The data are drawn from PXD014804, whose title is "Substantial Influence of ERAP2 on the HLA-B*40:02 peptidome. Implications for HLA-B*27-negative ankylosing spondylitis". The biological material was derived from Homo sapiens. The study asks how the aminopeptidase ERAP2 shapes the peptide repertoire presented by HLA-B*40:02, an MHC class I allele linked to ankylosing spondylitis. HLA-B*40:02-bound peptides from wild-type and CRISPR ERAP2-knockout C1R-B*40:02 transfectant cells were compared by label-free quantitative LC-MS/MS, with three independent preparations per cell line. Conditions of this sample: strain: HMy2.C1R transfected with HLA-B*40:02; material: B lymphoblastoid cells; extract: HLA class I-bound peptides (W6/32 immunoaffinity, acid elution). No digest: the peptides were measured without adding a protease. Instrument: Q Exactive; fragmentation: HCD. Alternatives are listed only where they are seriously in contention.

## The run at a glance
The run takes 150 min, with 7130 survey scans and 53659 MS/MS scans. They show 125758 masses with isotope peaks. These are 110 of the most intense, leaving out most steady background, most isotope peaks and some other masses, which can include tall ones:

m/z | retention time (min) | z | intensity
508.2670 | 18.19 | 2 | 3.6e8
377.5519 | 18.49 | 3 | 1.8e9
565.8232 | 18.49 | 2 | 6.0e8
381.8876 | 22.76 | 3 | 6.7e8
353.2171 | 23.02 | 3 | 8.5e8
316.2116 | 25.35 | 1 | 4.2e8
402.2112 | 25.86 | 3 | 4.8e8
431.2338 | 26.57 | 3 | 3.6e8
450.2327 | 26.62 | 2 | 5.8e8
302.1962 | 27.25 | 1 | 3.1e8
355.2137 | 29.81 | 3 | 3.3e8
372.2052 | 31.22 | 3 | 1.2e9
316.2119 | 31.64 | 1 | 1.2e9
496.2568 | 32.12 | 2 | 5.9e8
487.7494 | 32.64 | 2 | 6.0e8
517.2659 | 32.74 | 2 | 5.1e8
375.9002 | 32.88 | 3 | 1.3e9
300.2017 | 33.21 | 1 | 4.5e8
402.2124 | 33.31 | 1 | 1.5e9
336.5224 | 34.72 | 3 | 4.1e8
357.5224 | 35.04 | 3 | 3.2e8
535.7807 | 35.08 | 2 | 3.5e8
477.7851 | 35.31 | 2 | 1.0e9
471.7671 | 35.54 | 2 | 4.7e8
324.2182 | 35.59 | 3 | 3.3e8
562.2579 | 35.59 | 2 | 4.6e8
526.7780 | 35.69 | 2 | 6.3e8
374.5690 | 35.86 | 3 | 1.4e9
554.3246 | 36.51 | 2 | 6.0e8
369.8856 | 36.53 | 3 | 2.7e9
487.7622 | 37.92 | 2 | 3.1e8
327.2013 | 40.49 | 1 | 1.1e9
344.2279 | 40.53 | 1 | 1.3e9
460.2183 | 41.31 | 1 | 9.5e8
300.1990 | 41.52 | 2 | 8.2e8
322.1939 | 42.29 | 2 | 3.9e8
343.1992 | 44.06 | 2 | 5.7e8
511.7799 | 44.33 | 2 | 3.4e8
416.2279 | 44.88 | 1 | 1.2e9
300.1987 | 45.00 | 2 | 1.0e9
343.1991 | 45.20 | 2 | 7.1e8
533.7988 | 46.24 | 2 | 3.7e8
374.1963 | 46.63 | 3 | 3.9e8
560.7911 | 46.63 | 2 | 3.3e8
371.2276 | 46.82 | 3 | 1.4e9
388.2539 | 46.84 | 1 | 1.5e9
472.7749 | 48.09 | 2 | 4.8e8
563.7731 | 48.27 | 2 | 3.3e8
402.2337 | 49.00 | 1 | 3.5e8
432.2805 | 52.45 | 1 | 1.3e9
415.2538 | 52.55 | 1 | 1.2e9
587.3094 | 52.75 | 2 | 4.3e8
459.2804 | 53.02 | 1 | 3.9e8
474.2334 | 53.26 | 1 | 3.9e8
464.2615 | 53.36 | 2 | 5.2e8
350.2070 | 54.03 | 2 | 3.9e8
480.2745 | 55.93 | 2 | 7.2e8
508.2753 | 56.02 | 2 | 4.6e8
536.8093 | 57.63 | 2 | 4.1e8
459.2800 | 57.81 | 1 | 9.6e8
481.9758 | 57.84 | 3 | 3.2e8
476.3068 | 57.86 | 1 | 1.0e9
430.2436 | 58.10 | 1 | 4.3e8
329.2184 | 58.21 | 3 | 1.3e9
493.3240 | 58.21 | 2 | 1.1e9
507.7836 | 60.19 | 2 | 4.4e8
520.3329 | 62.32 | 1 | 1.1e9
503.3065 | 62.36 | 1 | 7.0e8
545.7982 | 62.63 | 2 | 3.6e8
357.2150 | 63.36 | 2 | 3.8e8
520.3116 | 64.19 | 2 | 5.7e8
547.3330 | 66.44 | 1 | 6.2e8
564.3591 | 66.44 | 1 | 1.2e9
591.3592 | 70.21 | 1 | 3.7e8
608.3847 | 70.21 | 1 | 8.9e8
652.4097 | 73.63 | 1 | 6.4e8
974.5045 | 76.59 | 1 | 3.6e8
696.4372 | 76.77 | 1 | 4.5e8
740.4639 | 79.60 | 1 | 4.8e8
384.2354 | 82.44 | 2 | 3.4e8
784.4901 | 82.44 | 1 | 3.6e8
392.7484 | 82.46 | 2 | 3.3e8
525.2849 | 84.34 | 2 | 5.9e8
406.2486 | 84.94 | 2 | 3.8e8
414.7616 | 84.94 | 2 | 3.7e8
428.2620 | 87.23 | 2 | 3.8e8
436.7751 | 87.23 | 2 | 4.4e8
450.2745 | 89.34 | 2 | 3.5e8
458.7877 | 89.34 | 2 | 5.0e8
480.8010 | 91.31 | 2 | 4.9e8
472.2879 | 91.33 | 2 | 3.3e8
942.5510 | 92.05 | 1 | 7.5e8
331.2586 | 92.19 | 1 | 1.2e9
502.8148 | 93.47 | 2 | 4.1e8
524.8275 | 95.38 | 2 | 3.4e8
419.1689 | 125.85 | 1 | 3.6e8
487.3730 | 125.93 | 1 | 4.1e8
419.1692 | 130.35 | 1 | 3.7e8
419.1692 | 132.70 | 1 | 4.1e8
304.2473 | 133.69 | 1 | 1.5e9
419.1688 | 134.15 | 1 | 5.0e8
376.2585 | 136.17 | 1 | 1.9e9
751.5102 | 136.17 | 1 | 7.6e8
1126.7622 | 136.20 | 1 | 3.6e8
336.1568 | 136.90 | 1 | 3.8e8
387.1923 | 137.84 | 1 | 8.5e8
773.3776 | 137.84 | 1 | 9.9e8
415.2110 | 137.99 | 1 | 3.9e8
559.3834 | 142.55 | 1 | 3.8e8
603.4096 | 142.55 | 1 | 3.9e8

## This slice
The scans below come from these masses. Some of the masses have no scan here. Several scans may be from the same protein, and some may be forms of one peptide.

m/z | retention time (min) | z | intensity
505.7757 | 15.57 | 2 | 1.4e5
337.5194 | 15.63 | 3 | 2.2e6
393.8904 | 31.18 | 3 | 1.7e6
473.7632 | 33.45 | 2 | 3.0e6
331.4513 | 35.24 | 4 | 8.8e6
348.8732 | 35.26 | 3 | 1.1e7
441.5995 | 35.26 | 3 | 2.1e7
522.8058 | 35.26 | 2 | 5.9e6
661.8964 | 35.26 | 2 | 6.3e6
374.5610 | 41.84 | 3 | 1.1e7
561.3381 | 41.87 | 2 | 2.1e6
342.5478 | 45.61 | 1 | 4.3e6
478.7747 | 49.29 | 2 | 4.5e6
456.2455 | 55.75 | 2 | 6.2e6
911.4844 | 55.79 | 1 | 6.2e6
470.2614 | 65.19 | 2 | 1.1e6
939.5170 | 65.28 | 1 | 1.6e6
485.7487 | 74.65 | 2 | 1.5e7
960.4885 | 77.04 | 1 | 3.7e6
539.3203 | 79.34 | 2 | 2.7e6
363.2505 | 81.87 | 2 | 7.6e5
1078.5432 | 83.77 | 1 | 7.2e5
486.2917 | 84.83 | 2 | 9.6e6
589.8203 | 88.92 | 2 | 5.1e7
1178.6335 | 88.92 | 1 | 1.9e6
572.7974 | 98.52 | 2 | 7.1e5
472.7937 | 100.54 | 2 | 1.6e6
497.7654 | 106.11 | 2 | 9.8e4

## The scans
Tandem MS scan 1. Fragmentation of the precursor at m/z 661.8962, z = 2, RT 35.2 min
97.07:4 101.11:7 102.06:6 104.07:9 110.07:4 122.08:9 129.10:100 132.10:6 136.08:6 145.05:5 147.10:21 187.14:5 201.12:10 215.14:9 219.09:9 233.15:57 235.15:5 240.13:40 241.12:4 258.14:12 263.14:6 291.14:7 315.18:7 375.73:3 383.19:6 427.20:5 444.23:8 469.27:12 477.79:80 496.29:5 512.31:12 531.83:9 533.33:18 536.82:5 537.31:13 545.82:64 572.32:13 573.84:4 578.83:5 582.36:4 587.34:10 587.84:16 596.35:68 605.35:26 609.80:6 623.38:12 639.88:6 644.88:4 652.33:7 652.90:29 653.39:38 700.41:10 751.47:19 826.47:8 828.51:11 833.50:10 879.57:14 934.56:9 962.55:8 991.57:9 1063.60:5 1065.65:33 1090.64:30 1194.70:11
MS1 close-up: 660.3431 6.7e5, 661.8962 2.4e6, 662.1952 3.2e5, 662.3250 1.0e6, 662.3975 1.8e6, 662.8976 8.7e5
Match: KEWKKKYVTL
Probability correct: 99%
Protein: Arf-GAP with GTPase, ANK repeat and PH domain-containing protein 2 (AGAP2, Q99490) (or a close relative)
Fragment annotation:
132.10: y1
233.15: y2
623.38: y5
751.47: y6
879.57: y7
1065.65: y8
533.33: y8 2+
1194.70: y9
258.14: b2
444.23: b3
572.32: b4
700.41: b5
828.51: b6
991.57: b7
496.29: b7 2+
1090.64: b8
545.82: b8 2+
596.35: b9 2+
215.14: y2-H2O
240.13: b2-H2O
241.12: b2-NH3
427.20: b3-NH3
536.82: b8-H2O 2+
537.31: b8-NH3 2+
587.34: b9-H2O 2+
101.11: a1
652.90: prec-H2O 2+
653.39: prec-NH3 2+
201.12: internal VT
235.15: internal YV-CO
263.14: internal YV
315.18: internal WK
102.06: imm. E
136.08: imm. Y

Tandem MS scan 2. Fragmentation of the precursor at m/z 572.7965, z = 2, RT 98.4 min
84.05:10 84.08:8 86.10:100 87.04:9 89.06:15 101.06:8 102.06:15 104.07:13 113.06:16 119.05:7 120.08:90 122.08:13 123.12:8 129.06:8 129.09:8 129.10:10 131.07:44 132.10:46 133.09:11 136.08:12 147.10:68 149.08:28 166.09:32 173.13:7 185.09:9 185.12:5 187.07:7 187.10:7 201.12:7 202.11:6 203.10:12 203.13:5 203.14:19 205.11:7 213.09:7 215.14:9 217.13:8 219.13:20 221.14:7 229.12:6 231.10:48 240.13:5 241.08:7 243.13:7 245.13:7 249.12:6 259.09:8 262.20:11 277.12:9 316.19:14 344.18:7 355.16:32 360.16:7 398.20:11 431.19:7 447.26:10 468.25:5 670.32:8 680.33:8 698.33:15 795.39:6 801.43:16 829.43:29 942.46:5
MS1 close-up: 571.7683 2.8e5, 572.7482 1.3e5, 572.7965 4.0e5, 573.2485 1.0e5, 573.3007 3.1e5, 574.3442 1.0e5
Match: TELPAADPFAL
Probability correct: 99%
Protein: Uncharacterized protein FLJ45252 (Q6ZSR9)
Fragment annotation:
132.10: y1
203.14: y2
447.26: y4
231.10: b2
344.18: b3
698.33: b7
795.39: b8
942.46: b9
213.09: b2-H2O
680.33: b7-H2O
203.10: a2
316.19: a3
240.13: internal PAA
355.16: internal PAAD
360.16: internal DPF
431.19: internal ADPF
84.05: imm. E-H2O
86.10: imm. L/I
102.06: imm. E
120.08: imm. F

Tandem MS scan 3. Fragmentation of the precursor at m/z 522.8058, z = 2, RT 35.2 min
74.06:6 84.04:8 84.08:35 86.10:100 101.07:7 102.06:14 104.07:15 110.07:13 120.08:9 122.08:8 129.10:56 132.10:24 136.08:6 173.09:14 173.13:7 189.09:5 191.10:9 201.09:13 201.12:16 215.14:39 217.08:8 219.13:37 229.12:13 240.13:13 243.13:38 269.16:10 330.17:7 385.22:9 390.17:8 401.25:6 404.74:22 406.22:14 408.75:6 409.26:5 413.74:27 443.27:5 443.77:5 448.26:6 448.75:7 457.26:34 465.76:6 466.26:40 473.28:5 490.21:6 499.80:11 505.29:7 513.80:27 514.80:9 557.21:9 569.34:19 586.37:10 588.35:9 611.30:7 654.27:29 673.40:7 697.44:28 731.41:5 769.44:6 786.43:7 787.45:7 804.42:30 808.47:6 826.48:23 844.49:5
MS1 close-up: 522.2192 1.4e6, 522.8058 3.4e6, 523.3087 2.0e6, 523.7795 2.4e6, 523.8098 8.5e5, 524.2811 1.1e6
Match: VERIAKESL
Probability correct: 99%
Protein: CLIP-associating protein 1 (CLASP1, Q7Z460)
Fragment annotation:
132.10: y1
219.13: y2
408.75: y7 2+
229.12: b2
385.22: b3
569.34: b5
697.44: b6
826.48: b7
413.74: b7 2+
457.26: b8 2+
330.17: y3-H2O
808.47: b7-H2O
404.74: b7-H2O 2+
448.26: b8-H2O 2+
448.75: b8-NH3 2+
201.12: a2
513.80: prec-H2O 2+
189.09: internal ES-CO
217.08: internal ES
84.04: imm. E-H2O
84.08: imm. K-NH3
86.10: imm. L/I
102.06: imm. E

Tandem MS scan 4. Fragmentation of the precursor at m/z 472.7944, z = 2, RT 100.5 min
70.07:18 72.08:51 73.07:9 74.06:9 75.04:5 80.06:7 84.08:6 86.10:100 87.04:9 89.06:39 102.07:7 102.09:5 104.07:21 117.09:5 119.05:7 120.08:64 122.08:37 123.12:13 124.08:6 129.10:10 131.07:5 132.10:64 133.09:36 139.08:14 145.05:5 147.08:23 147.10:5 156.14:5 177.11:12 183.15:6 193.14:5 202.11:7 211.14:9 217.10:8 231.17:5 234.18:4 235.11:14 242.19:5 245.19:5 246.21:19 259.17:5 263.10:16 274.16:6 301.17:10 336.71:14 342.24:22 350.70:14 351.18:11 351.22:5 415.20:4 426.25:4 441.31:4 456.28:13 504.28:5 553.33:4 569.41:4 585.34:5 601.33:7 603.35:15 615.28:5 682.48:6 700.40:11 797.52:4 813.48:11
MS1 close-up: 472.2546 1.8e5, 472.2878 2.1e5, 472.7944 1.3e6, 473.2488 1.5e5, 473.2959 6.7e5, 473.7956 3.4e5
Match: FDIKVPLL
Probability correct: 99%
Protein: N-acetylglucosamine-6-sulfatase (GNS, P15586)
Fragment annotation:
132.10: y1
245.19: y2
342.24: y3
441.31: y4
569.41: y5
682.48: y6
797.52: y7
263.10: b2
504.28: b4
603.35: b5
700.40: b6
350.70: b6 2+
813.48: b7
585.34: b5-H2O
235.11: a2
183.15: internal PL-CO
211.14: internal PL
242.19: internal IK
456.28: internal DIKV
70.07: imm. P
72.08: imm. V
84.08: imm. K-NH3
86.10: imm. L/I
120.08: imm. F

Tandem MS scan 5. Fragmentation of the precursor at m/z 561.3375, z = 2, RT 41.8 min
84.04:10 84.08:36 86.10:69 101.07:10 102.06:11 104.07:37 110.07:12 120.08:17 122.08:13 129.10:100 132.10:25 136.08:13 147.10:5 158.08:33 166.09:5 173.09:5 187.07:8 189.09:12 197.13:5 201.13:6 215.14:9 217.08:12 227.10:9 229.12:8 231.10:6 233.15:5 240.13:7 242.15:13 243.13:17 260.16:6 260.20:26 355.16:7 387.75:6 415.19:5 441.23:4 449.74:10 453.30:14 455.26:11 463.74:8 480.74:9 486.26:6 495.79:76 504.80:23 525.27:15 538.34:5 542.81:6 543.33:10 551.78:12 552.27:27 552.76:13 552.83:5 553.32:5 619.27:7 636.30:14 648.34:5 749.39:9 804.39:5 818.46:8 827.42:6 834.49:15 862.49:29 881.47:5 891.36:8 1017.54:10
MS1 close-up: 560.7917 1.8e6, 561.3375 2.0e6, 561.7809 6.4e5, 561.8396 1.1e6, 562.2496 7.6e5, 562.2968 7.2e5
Match: SEFRKTIKL
Probability correct: 98%
Protein: AMMECR1-like protein (AMMECR1L, Q6DCA0)
Fragment annotation:
132.10: y1
260.20: y2
453.30: y7 2+
217.08: b2
648.34: b5
749.39: b6
495.79: b8 2+
189.09: a2
84.04: imm. E-H2O
84.08: imm. K-NH3
86.10: imm. L/I
102.06: imm. E
120.08: imm. F

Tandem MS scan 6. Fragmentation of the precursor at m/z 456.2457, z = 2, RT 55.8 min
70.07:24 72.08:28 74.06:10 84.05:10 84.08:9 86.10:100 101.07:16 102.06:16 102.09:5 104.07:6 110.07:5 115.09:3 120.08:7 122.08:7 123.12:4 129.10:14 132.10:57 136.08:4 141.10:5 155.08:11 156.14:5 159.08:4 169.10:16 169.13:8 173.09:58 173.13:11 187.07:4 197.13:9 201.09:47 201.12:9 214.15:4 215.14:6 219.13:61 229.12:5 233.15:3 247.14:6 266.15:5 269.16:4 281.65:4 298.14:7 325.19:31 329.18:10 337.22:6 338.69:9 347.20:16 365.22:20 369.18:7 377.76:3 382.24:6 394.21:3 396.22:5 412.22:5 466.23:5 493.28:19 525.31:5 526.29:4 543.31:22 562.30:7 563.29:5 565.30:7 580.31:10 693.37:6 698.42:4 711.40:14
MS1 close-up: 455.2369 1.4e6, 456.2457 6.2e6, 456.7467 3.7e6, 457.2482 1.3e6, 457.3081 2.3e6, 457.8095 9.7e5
Match: AEPAPVQSL
Probability correct: 99%
Protein: Glycoprotein endo-alpha-1,2-mannosidase-like protein (MANEAL, Q5VSG8)
Fragment annotation:
132.10: y1
219.13: y2
347.20: y3
543.31: y5
711.40: y7
201.09: b2
298.14: b3
369.18: b4
466.23: b5
565.30: b6
201.12: y2-H2O
329.18: y3-H2O
526.29: y5-NH3
173.09: a2
141.10: internal PA-CO
169.10: internal PA
169.13: internal PV-CO
197.13: internal PV
266.15: internal PAP
325.19: internal PVQ
365.22: internal PAPV
396.22: internal APVQ
412.22: internal PVQS
493.28: internal PAPVQ
580.31: internal PAPVQS
70.07: imm. P
72.08: imm. V
84.05: imm. E-H2O
86.10: imm. L/I
101.07: imm. Q
102.06: imm. E

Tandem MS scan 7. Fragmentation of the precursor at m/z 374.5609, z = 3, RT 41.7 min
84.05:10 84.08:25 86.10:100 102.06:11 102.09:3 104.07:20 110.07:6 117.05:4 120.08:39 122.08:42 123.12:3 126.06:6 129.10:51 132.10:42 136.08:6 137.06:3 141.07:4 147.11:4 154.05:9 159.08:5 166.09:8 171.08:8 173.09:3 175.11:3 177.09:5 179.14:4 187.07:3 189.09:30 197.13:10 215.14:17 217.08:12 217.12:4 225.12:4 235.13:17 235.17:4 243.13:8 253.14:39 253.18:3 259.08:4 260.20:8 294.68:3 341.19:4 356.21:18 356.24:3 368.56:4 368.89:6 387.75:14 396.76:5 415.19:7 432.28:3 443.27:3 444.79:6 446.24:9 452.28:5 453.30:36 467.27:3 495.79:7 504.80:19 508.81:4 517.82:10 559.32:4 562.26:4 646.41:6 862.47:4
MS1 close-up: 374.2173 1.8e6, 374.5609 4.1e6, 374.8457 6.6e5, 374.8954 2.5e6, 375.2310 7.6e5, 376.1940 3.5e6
Same neutral mass as scan 5, in a different charge state and at about the same time. Recurring here: scan 5's b2, b8 2+, y1, y2 and y7 2+.
Match: SEFRKTIKL
Probability correct: 99%
Protein: AMMECR1-like protein (AMMECR1L, Q6DCA0)
Fragment annotation:
132.10: y1
260.20: y2
453.30: y7 2+
517.82: y8 2+
217.08: b2
495.79: b8 2+
444.79: y7-NH3 2+
508.81: y8-H2O 2+
189.09: a2
368.56: prec-H2O 3+
368.89: prec-NH3 3+
432.28: internal FRK
84.05: imm. E-H2O
84.08: imm. K-NH3
86.10: imm. L/I
102.06: imm. E
120.08: imm. F

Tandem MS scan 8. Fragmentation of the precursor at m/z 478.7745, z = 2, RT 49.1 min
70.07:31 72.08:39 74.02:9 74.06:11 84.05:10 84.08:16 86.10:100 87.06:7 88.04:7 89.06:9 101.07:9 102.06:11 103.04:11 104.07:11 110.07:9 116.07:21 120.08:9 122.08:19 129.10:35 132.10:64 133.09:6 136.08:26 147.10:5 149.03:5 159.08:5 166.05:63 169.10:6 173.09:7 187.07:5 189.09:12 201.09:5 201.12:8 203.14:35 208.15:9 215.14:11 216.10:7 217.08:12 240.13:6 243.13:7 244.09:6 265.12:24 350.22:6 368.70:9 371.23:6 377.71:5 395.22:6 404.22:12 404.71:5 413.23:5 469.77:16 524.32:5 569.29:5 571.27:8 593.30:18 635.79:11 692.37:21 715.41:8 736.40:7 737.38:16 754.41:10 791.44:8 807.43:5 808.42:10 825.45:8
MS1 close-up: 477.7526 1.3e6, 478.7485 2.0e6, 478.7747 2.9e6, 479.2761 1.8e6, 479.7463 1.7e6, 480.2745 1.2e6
Match: QEKISPAAL
Probability correct: 80%
Protein: Pyrroline-5-carboxylate reductase 2 (PYCR2, Q96C36), if the peptide is right
Fragment annotation:
132.10: y1
203.14: y2
371.23: y4
350.22: y7 2+
754.41: b7
377.71: b7 2+
825.45: b8
413.23: b8 2+
569.29: b5-NH3
736.40: b7-H2O
737.38: b7-NH3
368.70: b7-H2O 2+
807.43: b8-H2O
808.42: b8-NH3
404.22: b8-H2O 2+
404.71: b8-NH3 2+
101.07: a1
469.77: prec-H2O 2+
240.13: internal PAA
70.07: imm. P
84.05: imm. E-H2O
84.08: imm. K-NH3
86.10: imm. L/I
102.06: imm. E

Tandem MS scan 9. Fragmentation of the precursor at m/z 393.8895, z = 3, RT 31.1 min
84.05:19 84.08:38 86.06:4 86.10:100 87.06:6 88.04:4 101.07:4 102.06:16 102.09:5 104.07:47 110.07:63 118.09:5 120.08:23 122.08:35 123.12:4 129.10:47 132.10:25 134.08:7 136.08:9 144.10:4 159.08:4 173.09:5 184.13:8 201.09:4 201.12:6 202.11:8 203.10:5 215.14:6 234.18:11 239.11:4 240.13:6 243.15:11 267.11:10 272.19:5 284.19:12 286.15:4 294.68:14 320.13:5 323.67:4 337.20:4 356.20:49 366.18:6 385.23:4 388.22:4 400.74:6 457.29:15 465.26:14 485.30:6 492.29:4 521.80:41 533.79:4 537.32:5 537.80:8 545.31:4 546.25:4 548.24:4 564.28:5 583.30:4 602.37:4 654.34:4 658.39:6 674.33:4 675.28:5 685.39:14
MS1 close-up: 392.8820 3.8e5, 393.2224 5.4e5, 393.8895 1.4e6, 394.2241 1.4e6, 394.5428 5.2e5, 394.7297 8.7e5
Match: HEVLERQRL
Probability correct: 55%
Protein: EvC complex member EVC (EVC, P57679), if the peptide is right
Fragment annotation:
132.10: y1
457.29: y7 2+
521.80: y8 2+
267.11: b2
366.18: b3
240.13: b4 2+
239.11: a2
388.22: prec-NH3 3+
84.05: imm. E-H2O
86.10: imm. L/I
101.07: imm. Q
102.06: imm. E
110.07: imm. H

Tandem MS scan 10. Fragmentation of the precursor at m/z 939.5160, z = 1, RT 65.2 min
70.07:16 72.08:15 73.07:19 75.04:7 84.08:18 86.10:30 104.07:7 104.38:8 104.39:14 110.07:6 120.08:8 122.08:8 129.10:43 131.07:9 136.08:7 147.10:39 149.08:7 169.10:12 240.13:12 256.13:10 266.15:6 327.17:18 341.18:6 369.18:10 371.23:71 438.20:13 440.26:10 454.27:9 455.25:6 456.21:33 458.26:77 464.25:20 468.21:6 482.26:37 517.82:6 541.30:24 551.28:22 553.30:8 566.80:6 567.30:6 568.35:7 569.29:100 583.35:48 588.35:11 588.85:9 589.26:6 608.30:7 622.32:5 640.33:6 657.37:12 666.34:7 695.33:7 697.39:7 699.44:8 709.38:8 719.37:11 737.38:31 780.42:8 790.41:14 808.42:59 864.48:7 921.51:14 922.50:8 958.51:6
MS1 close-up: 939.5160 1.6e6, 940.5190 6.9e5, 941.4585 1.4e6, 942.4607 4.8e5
Match: (-17.03)-QEKISPAAL
Probability correct: 99%
Protein: Pyrroline-5-carboxylate reductase 2 (PYCR2, Q96C36)
Fragment annotation:
371.23: y4
458.26: y5
699.44: y7
369.18: b3
482.26: b4
569.29: b5
666.34: b6
737.38: b7
808.42: b8
464.25: b4-H2O
551.28: b5-H2O
719.37: b7-H2O
790.41: b8-H2O
341.18: a3
541.30: a5
921.51: prec-H2O
922.50: prec-NH3
169.10: internal PA
240.13: internal PAA
256.13: internal SPA
327.17: internal SPAA
70.07: imm. P
84.08: imm. K-NH3
86.10: imm. L/I

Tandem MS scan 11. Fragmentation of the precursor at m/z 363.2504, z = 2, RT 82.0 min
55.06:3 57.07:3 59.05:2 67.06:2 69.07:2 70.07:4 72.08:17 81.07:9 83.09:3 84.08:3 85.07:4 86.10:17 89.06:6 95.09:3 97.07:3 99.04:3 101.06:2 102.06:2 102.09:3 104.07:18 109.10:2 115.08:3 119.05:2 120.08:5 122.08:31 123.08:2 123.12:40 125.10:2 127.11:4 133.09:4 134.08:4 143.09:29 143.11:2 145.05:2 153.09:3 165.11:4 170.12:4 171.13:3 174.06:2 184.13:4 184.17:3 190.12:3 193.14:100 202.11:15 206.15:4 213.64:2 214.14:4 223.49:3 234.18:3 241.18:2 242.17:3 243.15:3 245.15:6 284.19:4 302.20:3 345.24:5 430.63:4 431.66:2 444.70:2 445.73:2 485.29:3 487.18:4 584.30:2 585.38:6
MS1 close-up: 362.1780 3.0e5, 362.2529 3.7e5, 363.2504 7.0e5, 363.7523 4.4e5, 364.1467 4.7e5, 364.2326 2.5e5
Match: none found

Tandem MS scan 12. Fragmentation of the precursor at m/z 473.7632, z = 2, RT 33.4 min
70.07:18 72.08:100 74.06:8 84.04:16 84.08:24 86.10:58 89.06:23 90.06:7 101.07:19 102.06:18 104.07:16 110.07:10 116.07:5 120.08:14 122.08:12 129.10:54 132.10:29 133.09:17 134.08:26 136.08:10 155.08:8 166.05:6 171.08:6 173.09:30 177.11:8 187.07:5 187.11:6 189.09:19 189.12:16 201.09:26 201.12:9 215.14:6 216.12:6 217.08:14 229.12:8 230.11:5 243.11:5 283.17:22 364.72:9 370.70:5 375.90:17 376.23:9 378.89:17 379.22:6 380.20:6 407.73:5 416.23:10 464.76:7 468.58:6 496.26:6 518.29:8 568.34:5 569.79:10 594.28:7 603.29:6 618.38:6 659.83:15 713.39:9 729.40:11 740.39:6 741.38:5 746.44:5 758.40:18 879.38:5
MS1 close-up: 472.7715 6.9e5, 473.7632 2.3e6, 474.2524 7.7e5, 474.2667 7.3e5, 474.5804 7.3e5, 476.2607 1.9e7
Match: AEQATKSVL
Probability correct: 65%
Protein: Low molecular weight phosphotyrosine protein phosphatase (ACP1, P24666), if the peptide is right
Fragment annotation:
132.10: y1
618.38: y6
746.44: y7
201.09: b2
215.14: y4-NH3 2+
729.40: y7-NH3
364.72: y7-H2O 2+
173.09: a2
464.76: prec-H2O 2+
72.08: imm. V
74.06: imm. T
84.04: imm. E-H2O
84.08: imm. K-NH3
86.10: imm. L/I
101.07: imm. Q
102.06: imm. E

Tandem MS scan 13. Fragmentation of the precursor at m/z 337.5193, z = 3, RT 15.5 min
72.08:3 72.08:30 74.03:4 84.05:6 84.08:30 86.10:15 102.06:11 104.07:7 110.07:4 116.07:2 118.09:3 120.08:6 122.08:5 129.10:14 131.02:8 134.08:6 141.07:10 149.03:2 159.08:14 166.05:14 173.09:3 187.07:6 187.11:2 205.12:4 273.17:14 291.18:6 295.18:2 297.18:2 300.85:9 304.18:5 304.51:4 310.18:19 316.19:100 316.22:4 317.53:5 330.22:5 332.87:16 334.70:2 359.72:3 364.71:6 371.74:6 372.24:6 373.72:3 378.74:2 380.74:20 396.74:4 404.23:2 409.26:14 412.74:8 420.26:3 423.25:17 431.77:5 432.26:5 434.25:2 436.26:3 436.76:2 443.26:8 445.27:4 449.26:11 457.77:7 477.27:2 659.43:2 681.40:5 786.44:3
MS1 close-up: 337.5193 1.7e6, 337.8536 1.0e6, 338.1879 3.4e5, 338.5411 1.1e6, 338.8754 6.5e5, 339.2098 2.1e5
Match: GEKRKFVM(+15.99)
Probability correct: 99%
Protein: Eukaryotic translation initiation factor 2 subunit 2 (EIF2S2, P20042)
Fragment annotation:
166.05: y1
412.74: y6 2+
477.27: y7 2+
187.07: b2
373.72: b6 2+
423.25: b7 2+
380.74: y6-CH4SO 2+
404.23: y6-NH3 2+
445.27: y7-CH4SO 2+
291.18: b5-H2O 2+
364.71: b6-H2O 2+
159.08: a2
316.19: prec-CH4SO 3+
72.08: imm. V
102.06: imm. E
120.08: imm. F

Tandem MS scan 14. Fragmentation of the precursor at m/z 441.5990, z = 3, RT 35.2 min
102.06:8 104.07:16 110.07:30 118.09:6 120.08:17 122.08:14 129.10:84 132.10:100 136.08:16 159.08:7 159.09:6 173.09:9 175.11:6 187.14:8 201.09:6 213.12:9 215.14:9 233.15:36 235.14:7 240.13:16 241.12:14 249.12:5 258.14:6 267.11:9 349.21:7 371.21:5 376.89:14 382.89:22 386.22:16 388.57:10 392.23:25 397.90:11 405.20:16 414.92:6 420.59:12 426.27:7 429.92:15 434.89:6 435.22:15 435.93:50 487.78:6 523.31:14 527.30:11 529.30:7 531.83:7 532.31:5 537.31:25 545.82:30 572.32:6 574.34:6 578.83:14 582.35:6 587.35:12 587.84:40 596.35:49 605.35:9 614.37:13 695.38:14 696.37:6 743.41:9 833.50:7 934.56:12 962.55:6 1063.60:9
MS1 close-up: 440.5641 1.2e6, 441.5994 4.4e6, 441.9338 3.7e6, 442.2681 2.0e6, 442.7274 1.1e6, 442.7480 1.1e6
Same neutral mass as scan 1, in a different charge state and at about the same time. Shared peaks include that scan's b2, b4, b8 2+, b9 2+, y1 and y2.
Match: KEWKKKYVTL
Probability correct: 90%
Protein: Arf-GAP with GTPase, ANK repeat and PH domain-containing protein 2 (AGAP2, Q99490) (or a close relative)
Fragment annotation:
132.10: y1
233.15: y2
258.14: b2
572.32: b4
545.82: b8 2+
596.35: b9 2+
215.14: y2-H2O
240.13: b2-H2O
241.12: b2-NH3
487.78: b7-NH3 2+
537.31: b8-NH3 2+
587.84: b9-NH3 2+
435.93: prec-NH3 3+
102.06: imm. E
136.08: imm. Y
159.09: imm. W

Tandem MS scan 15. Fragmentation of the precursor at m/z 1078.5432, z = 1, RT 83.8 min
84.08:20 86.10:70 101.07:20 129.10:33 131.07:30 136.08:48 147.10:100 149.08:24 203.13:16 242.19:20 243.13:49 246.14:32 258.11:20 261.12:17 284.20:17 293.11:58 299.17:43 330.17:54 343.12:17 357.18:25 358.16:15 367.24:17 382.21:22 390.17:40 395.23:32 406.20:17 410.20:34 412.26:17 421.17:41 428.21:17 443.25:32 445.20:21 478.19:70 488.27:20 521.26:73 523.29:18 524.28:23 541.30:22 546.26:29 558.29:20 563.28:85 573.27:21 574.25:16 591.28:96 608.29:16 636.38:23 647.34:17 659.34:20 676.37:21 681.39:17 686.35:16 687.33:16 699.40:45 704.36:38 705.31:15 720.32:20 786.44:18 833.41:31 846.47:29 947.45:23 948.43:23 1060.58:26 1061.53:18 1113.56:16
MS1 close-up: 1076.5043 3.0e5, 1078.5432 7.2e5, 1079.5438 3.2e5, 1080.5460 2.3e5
Match: YEQGILENI
Probability correct: 99%
Protein: General transcription and DNA repair factor IIH helicase subunit XPD (ERCC2, P18074)
Fragment annotation:
246.14: y2
488.27: y4
786.44: y7
293.11: b2
421.17: b3
478.19: b4
591.28: b5
704.36: b6
833.41: b7
947.45: b8
357.18: y3-H2O
573.27: b5-H2O
574.25: b5-NH3
686.35: b6-H2O
687.33: b6-NH3
563.28: a5
676.37: a6
284.20: internal GIL
299.17: internal QGI
412.26: internal QGIL
428.21: internal EQGI
86.10: imm. L/I
101.07: imm. Q
136.08: imm. Y

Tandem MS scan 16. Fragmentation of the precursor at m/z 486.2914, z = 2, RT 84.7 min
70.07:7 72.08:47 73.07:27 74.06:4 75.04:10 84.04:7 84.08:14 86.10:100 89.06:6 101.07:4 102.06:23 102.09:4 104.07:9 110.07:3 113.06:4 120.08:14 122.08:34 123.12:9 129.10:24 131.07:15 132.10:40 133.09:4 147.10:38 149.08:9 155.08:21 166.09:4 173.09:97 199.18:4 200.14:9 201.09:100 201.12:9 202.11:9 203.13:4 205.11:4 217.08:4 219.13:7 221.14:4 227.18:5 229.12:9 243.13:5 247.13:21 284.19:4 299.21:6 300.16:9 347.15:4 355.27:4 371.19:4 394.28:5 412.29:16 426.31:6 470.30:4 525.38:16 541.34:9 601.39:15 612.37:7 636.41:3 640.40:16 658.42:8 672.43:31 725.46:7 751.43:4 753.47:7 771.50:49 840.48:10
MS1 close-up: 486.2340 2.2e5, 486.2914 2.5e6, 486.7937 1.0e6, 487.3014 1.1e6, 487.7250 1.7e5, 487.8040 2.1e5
Match: AEVAKLLDL
Probability correct: 99%
Protein: Methionine--tRNA ligase, cytoplasmic (MARS1, P56192)
Fragment annotation:
132.10: y1
247.13: y2
601.39: y5
672.43: y6
771.50: y7
201.09: b2
300.16: b3
371.19: b4
612.37: b6
725.46: b7
840.48: b8
229.12: y2-H2O
173.09: a2
199.18: internal LL-CO
200.14: internal AK
227.18: internal LL
299.21: internal VAK
355.27: internal KLL
412.29: internal VAKL
426.31: internal AKLL
72.08: imm. V
84.04: imm. E-H2O
84.08: imm. K-NH3
86.10: imm. L/I
102.06: imm. E

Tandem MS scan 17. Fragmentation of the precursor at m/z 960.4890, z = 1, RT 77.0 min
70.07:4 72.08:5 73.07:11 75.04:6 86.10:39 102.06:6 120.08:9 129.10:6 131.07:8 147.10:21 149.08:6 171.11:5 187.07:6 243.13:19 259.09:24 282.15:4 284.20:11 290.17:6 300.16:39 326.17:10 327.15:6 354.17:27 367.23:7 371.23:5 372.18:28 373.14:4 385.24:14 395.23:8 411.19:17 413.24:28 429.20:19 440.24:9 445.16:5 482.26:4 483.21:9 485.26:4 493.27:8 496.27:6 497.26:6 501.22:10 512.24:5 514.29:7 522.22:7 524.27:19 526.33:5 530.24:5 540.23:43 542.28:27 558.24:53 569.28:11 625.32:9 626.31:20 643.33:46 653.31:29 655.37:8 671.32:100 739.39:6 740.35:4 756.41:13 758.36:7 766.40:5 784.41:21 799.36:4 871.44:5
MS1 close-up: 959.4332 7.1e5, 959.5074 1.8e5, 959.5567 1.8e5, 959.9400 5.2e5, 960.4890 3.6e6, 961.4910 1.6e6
Match: EGLEELLSA
Probability correct: 85%
Fragment annotation:
290.17: y3
187.07: b2
300.16: b3
429.20: b4
558.24: b5
671.32: b6
784.41: b7
871.44: b8
385.24: y4-H2O
514.29: y5-H2O
643.33: y6-H2O
756.41: y7-H2O
411.19: b4-H2O
540.23: b5-H2O
653.31: b6-H2O
766.40: b7-H2O
102.06: a1
530.24: a5
171.11: internal GL
243.13: internal LE
259.09: internal EE
354.17: internal LEE-H2O
372.18: internal LEE
485.26: internal LEEL
86.10: imm. L/I

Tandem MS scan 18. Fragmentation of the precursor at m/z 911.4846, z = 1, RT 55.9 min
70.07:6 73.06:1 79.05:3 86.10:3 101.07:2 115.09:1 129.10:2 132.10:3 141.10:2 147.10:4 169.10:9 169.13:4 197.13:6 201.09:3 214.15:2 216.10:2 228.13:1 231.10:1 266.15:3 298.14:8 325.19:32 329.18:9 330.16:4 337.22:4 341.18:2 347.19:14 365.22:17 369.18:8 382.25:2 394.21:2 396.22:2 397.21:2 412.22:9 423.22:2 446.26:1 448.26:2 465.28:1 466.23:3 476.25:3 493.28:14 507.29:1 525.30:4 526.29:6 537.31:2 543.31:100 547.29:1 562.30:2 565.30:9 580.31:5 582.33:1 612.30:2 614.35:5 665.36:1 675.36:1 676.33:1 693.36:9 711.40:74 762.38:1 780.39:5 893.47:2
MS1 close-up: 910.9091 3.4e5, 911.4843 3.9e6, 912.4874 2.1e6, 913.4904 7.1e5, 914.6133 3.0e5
The same neutral mass as scan 6, in a different charge state and at about the same time. Shared peaks include scan 6's b3, b4, b5, b6, y1, y3, y5 and y7.
Match: AEPAPVQSL
Probability correct: 99%
Protein: Glycoprotein endo-alpha-1,2-mannosidase-like protein (MANEAL, Q5VSG8)
Fragment annotation:
132.10: y1
347.19: y3
446.26: y4
543.31: y5
614.35: y6
711.40: y7
201.09: b2
298.14: b3
369.18: b4
466.23: b5
565.30: b6
693.36: b7
780.39: b8
329.18: y3-H2O
525.30: y5-H2O
526.29: y5-NH3
547.29: b6-H2O
676.33: b7-NH3
762.38: b8-H2O
341.18: a4
537.31: a6
665.36: a7
893.47: prec-H2O
141.10: internal PA-CO
169.10: internal PA
169.13: internal PV-CO
197.13: internal PV
216.10: internal QS
228.13: internal VQ
266.15: internal PAP
325.19: internal PVQ
365.22: internal PAPV
396.22: internal APVQ
412.22: internal PVQS
493.28: internal PAPVQ
580.31: internal PAPVQS
70.07: imm. P
86.10: imm. L/I
101.07: imm. Q

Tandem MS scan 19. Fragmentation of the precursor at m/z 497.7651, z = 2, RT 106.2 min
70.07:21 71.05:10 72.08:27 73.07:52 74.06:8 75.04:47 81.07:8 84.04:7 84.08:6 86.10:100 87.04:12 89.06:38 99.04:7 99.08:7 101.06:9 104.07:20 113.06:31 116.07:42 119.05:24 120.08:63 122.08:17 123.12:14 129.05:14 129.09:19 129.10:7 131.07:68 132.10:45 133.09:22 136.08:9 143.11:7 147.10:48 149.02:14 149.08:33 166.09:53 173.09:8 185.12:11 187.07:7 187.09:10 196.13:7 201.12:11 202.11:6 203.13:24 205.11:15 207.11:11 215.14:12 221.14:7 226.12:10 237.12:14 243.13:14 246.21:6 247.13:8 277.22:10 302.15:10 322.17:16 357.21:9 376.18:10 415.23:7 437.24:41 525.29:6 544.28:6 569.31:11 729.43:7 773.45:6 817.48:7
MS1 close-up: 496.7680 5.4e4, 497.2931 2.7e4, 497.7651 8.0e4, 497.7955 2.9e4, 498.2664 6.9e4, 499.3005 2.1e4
Match: IEPGFLTAF
Probability correct: 65%
Protein: Meiotic recombination protein DMC1/LIM15 homolog (DMC1, Q14565), if the peptide is right
Fragment annotation:
166.09: y1
237.12: y2
243.13: b2
544.28: b5
322.17: b3-H2O
215.14: a2
302.15: internal PGF
415.23: internal PGFL
70.07: imm. P
74.06: imm. T
84.04: imm. E-H2O
86.10: imm. L/I
120.08: imm. F

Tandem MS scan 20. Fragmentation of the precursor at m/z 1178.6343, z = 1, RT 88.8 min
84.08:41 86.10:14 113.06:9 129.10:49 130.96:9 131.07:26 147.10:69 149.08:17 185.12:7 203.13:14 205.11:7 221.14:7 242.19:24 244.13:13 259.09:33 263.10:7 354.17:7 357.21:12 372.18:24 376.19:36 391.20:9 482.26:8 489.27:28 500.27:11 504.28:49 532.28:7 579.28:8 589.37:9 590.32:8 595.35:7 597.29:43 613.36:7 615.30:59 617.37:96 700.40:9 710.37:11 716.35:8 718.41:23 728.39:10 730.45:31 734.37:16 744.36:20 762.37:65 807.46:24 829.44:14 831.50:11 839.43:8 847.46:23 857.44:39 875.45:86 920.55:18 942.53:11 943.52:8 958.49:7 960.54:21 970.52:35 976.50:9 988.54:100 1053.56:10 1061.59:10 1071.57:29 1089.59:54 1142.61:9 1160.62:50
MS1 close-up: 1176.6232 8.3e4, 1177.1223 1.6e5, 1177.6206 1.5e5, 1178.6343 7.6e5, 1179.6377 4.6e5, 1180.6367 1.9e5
Match: EEIKDFLLTA
Probability correct: 99%
Protein: Large ribosomal subunit protein eL38 (RPL38, P63173)
Fragment annotation:
807.46: y7
920.55: y8
259.09: b2
372.18: b3
500.27: b4
615.30: b5
762.37: b6
875.45: b7
988.54: b8
1089.59: b9
597.29: b5-H2O
744.36: b6-H2O
857.44: b7-H2O
970.52: b8-H2O
1071.57: b9-H2O
734.37: a6
847.46: a7
960.54: a8
1061.59: a9
1160.62: prec-H2O
242.19: internal IK
244.13: internal KD
263.10: internal DF
357.21: internal IKD
376.19: internal DFL
391.20: internal KDF
489.27: internal DFLL
504.28: internal IKDF
84.08: imm. K-NH3
86.10: imm. L/I

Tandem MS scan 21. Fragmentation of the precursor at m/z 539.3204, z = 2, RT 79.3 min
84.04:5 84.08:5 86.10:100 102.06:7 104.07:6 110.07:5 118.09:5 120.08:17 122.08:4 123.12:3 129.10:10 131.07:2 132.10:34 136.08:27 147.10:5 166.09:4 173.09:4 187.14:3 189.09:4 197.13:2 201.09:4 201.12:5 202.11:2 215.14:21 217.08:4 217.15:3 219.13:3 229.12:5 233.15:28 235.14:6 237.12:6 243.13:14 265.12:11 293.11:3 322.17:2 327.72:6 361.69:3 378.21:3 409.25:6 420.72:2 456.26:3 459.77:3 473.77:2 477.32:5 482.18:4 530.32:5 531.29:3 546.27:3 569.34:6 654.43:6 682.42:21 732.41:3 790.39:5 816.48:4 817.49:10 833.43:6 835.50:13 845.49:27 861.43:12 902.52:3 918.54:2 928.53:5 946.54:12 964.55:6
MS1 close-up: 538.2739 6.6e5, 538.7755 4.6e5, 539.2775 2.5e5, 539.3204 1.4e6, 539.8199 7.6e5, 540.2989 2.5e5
Match: LEGRLIYTL
Probability correct: 99%
Protein: POC1 centriolar protein homolog B (POC1B, Q8TC44)
Fragment annotation:
132.10: y1
233.15: y2
835.50: y7
964.55: y8
243.13: b2
456.26: b4
569.34: b5
682.42: b6
845.49: b7
946.54: b8
473.77: b8 2+
378.21: y3-H2O
817.49: y7-H2O
409.25: y7-H2O 2+
928.53: b8-H2O
215.14: a2
654.43: a6
918.54: a8
530.32: prec-H2O 2+
237.12: internal YT-CO
265.12: internal YT
84.04: imm. E-H2O
86.10: imm. L/I
102.06: imm. E
136.08: imm. Y

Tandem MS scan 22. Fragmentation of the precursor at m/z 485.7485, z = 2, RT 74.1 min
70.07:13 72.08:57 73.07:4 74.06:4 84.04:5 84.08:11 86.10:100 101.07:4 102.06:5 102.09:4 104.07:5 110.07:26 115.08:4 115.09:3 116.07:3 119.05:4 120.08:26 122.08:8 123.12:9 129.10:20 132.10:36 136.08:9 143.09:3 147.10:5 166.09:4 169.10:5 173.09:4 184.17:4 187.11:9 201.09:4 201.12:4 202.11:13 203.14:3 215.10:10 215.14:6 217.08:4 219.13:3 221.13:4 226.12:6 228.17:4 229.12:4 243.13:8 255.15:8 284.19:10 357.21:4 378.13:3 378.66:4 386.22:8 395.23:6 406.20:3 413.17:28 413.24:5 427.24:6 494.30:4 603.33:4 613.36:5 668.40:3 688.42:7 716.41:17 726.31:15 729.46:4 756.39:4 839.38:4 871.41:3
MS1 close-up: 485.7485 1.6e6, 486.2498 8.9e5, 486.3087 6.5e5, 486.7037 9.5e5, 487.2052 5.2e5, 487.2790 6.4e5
Match: VDFDVKTF
Probability correct: 85%
Protein: Peregrin (BRPF1, P55201)
Fragment annotation:
166.09: y1
395.23: y3
494.30: y4
756.39: y6
871.41: y7
215.10: b2
187.11: a2
72.08: imm. V
74.06: imm. T
84.08: imm. K-NH3
120.08: imm. F

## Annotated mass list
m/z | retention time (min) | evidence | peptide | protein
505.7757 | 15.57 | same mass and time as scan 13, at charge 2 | GEKRKFVM(+15.99) | EIF2S2
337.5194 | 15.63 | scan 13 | GEKRKFVM(+15.99) | EIF2S2
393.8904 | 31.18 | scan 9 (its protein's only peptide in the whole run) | HEVLERQRL (uncertain) | EVC, if the peptide is right (rests on one peptide)
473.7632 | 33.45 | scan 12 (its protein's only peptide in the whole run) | AEQATKSVL (uncertain) | ACP1, if the peptide is right (rests on one peptide)
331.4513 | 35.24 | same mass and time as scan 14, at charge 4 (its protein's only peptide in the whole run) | KEWKKKYVTL | AGAP2 (or a close relative) (rests on one peptide)
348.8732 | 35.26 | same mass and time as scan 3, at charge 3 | VERIAKESL | CLASP1
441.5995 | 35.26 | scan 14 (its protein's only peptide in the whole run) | KEWKKKYVTL | AGAP2 (or a close relative) (rests on one peptide)
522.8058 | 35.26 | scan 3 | VERIAKESL | CLASP1
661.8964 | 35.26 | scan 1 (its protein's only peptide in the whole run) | KEWKKKYVTL | AGAP2 (or a close relative) (rests on one peptide)
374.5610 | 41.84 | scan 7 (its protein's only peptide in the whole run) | SEFRKTIKL | AMMECR1L (rests on one peptide)
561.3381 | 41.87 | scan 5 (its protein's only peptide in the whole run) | SEFRKTIKL | AMMECR1L (rests on one peptide)
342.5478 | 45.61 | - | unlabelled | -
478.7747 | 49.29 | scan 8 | QEKISPAAL (uncertain) | PYCR2, if the peptide is right
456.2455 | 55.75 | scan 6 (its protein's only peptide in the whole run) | AEPAPVQSL | MANEAL (rests on one peptide)
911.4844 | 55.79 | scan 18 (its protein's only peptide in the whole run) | AEPAPVQSL | MANEAL (rests on one peptide)
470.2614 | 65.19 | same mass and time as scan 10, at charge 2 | (-17.03)-QEKISPAAL | PYCR2
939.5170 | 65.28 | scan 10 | (-17.03)-QEKISPAAL | PYCR2
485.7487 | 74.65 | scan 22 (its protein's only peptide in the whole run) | VDFDVKTF | BRPF1 (rests on one peptide)
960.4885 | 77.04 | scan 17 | EGLEELLSA | -
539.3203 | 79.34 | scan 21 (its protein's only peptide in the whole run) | LEGRLIYTL | POC1B (rests on one peptide)
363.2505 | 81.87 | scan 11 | unlabelled | -
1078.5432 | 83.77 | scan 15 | YEQGILENI | ERCC2
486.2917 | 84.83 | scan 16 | AEVAKLLDL | MARS1
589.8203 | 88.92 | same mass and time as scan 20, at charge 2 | EEIKDFLLTA | RPL38
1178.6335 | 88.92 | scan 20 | EEIKDFLLTA | RPL38
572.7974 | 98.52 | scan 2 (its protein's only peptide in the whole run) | TELPAADPFAL | Uncharacterized protein FLJ45252 (Q6ZSR9) (rests on one peptide)
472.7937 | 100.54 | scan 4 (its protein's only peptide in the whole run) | FDIKVPLL | GNS (rests on one peptide)
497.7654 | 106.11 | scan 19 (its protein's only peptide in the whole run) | IEPGFLTAF (uncertain) | DMC1, if the peptide is right (rests on one peptide)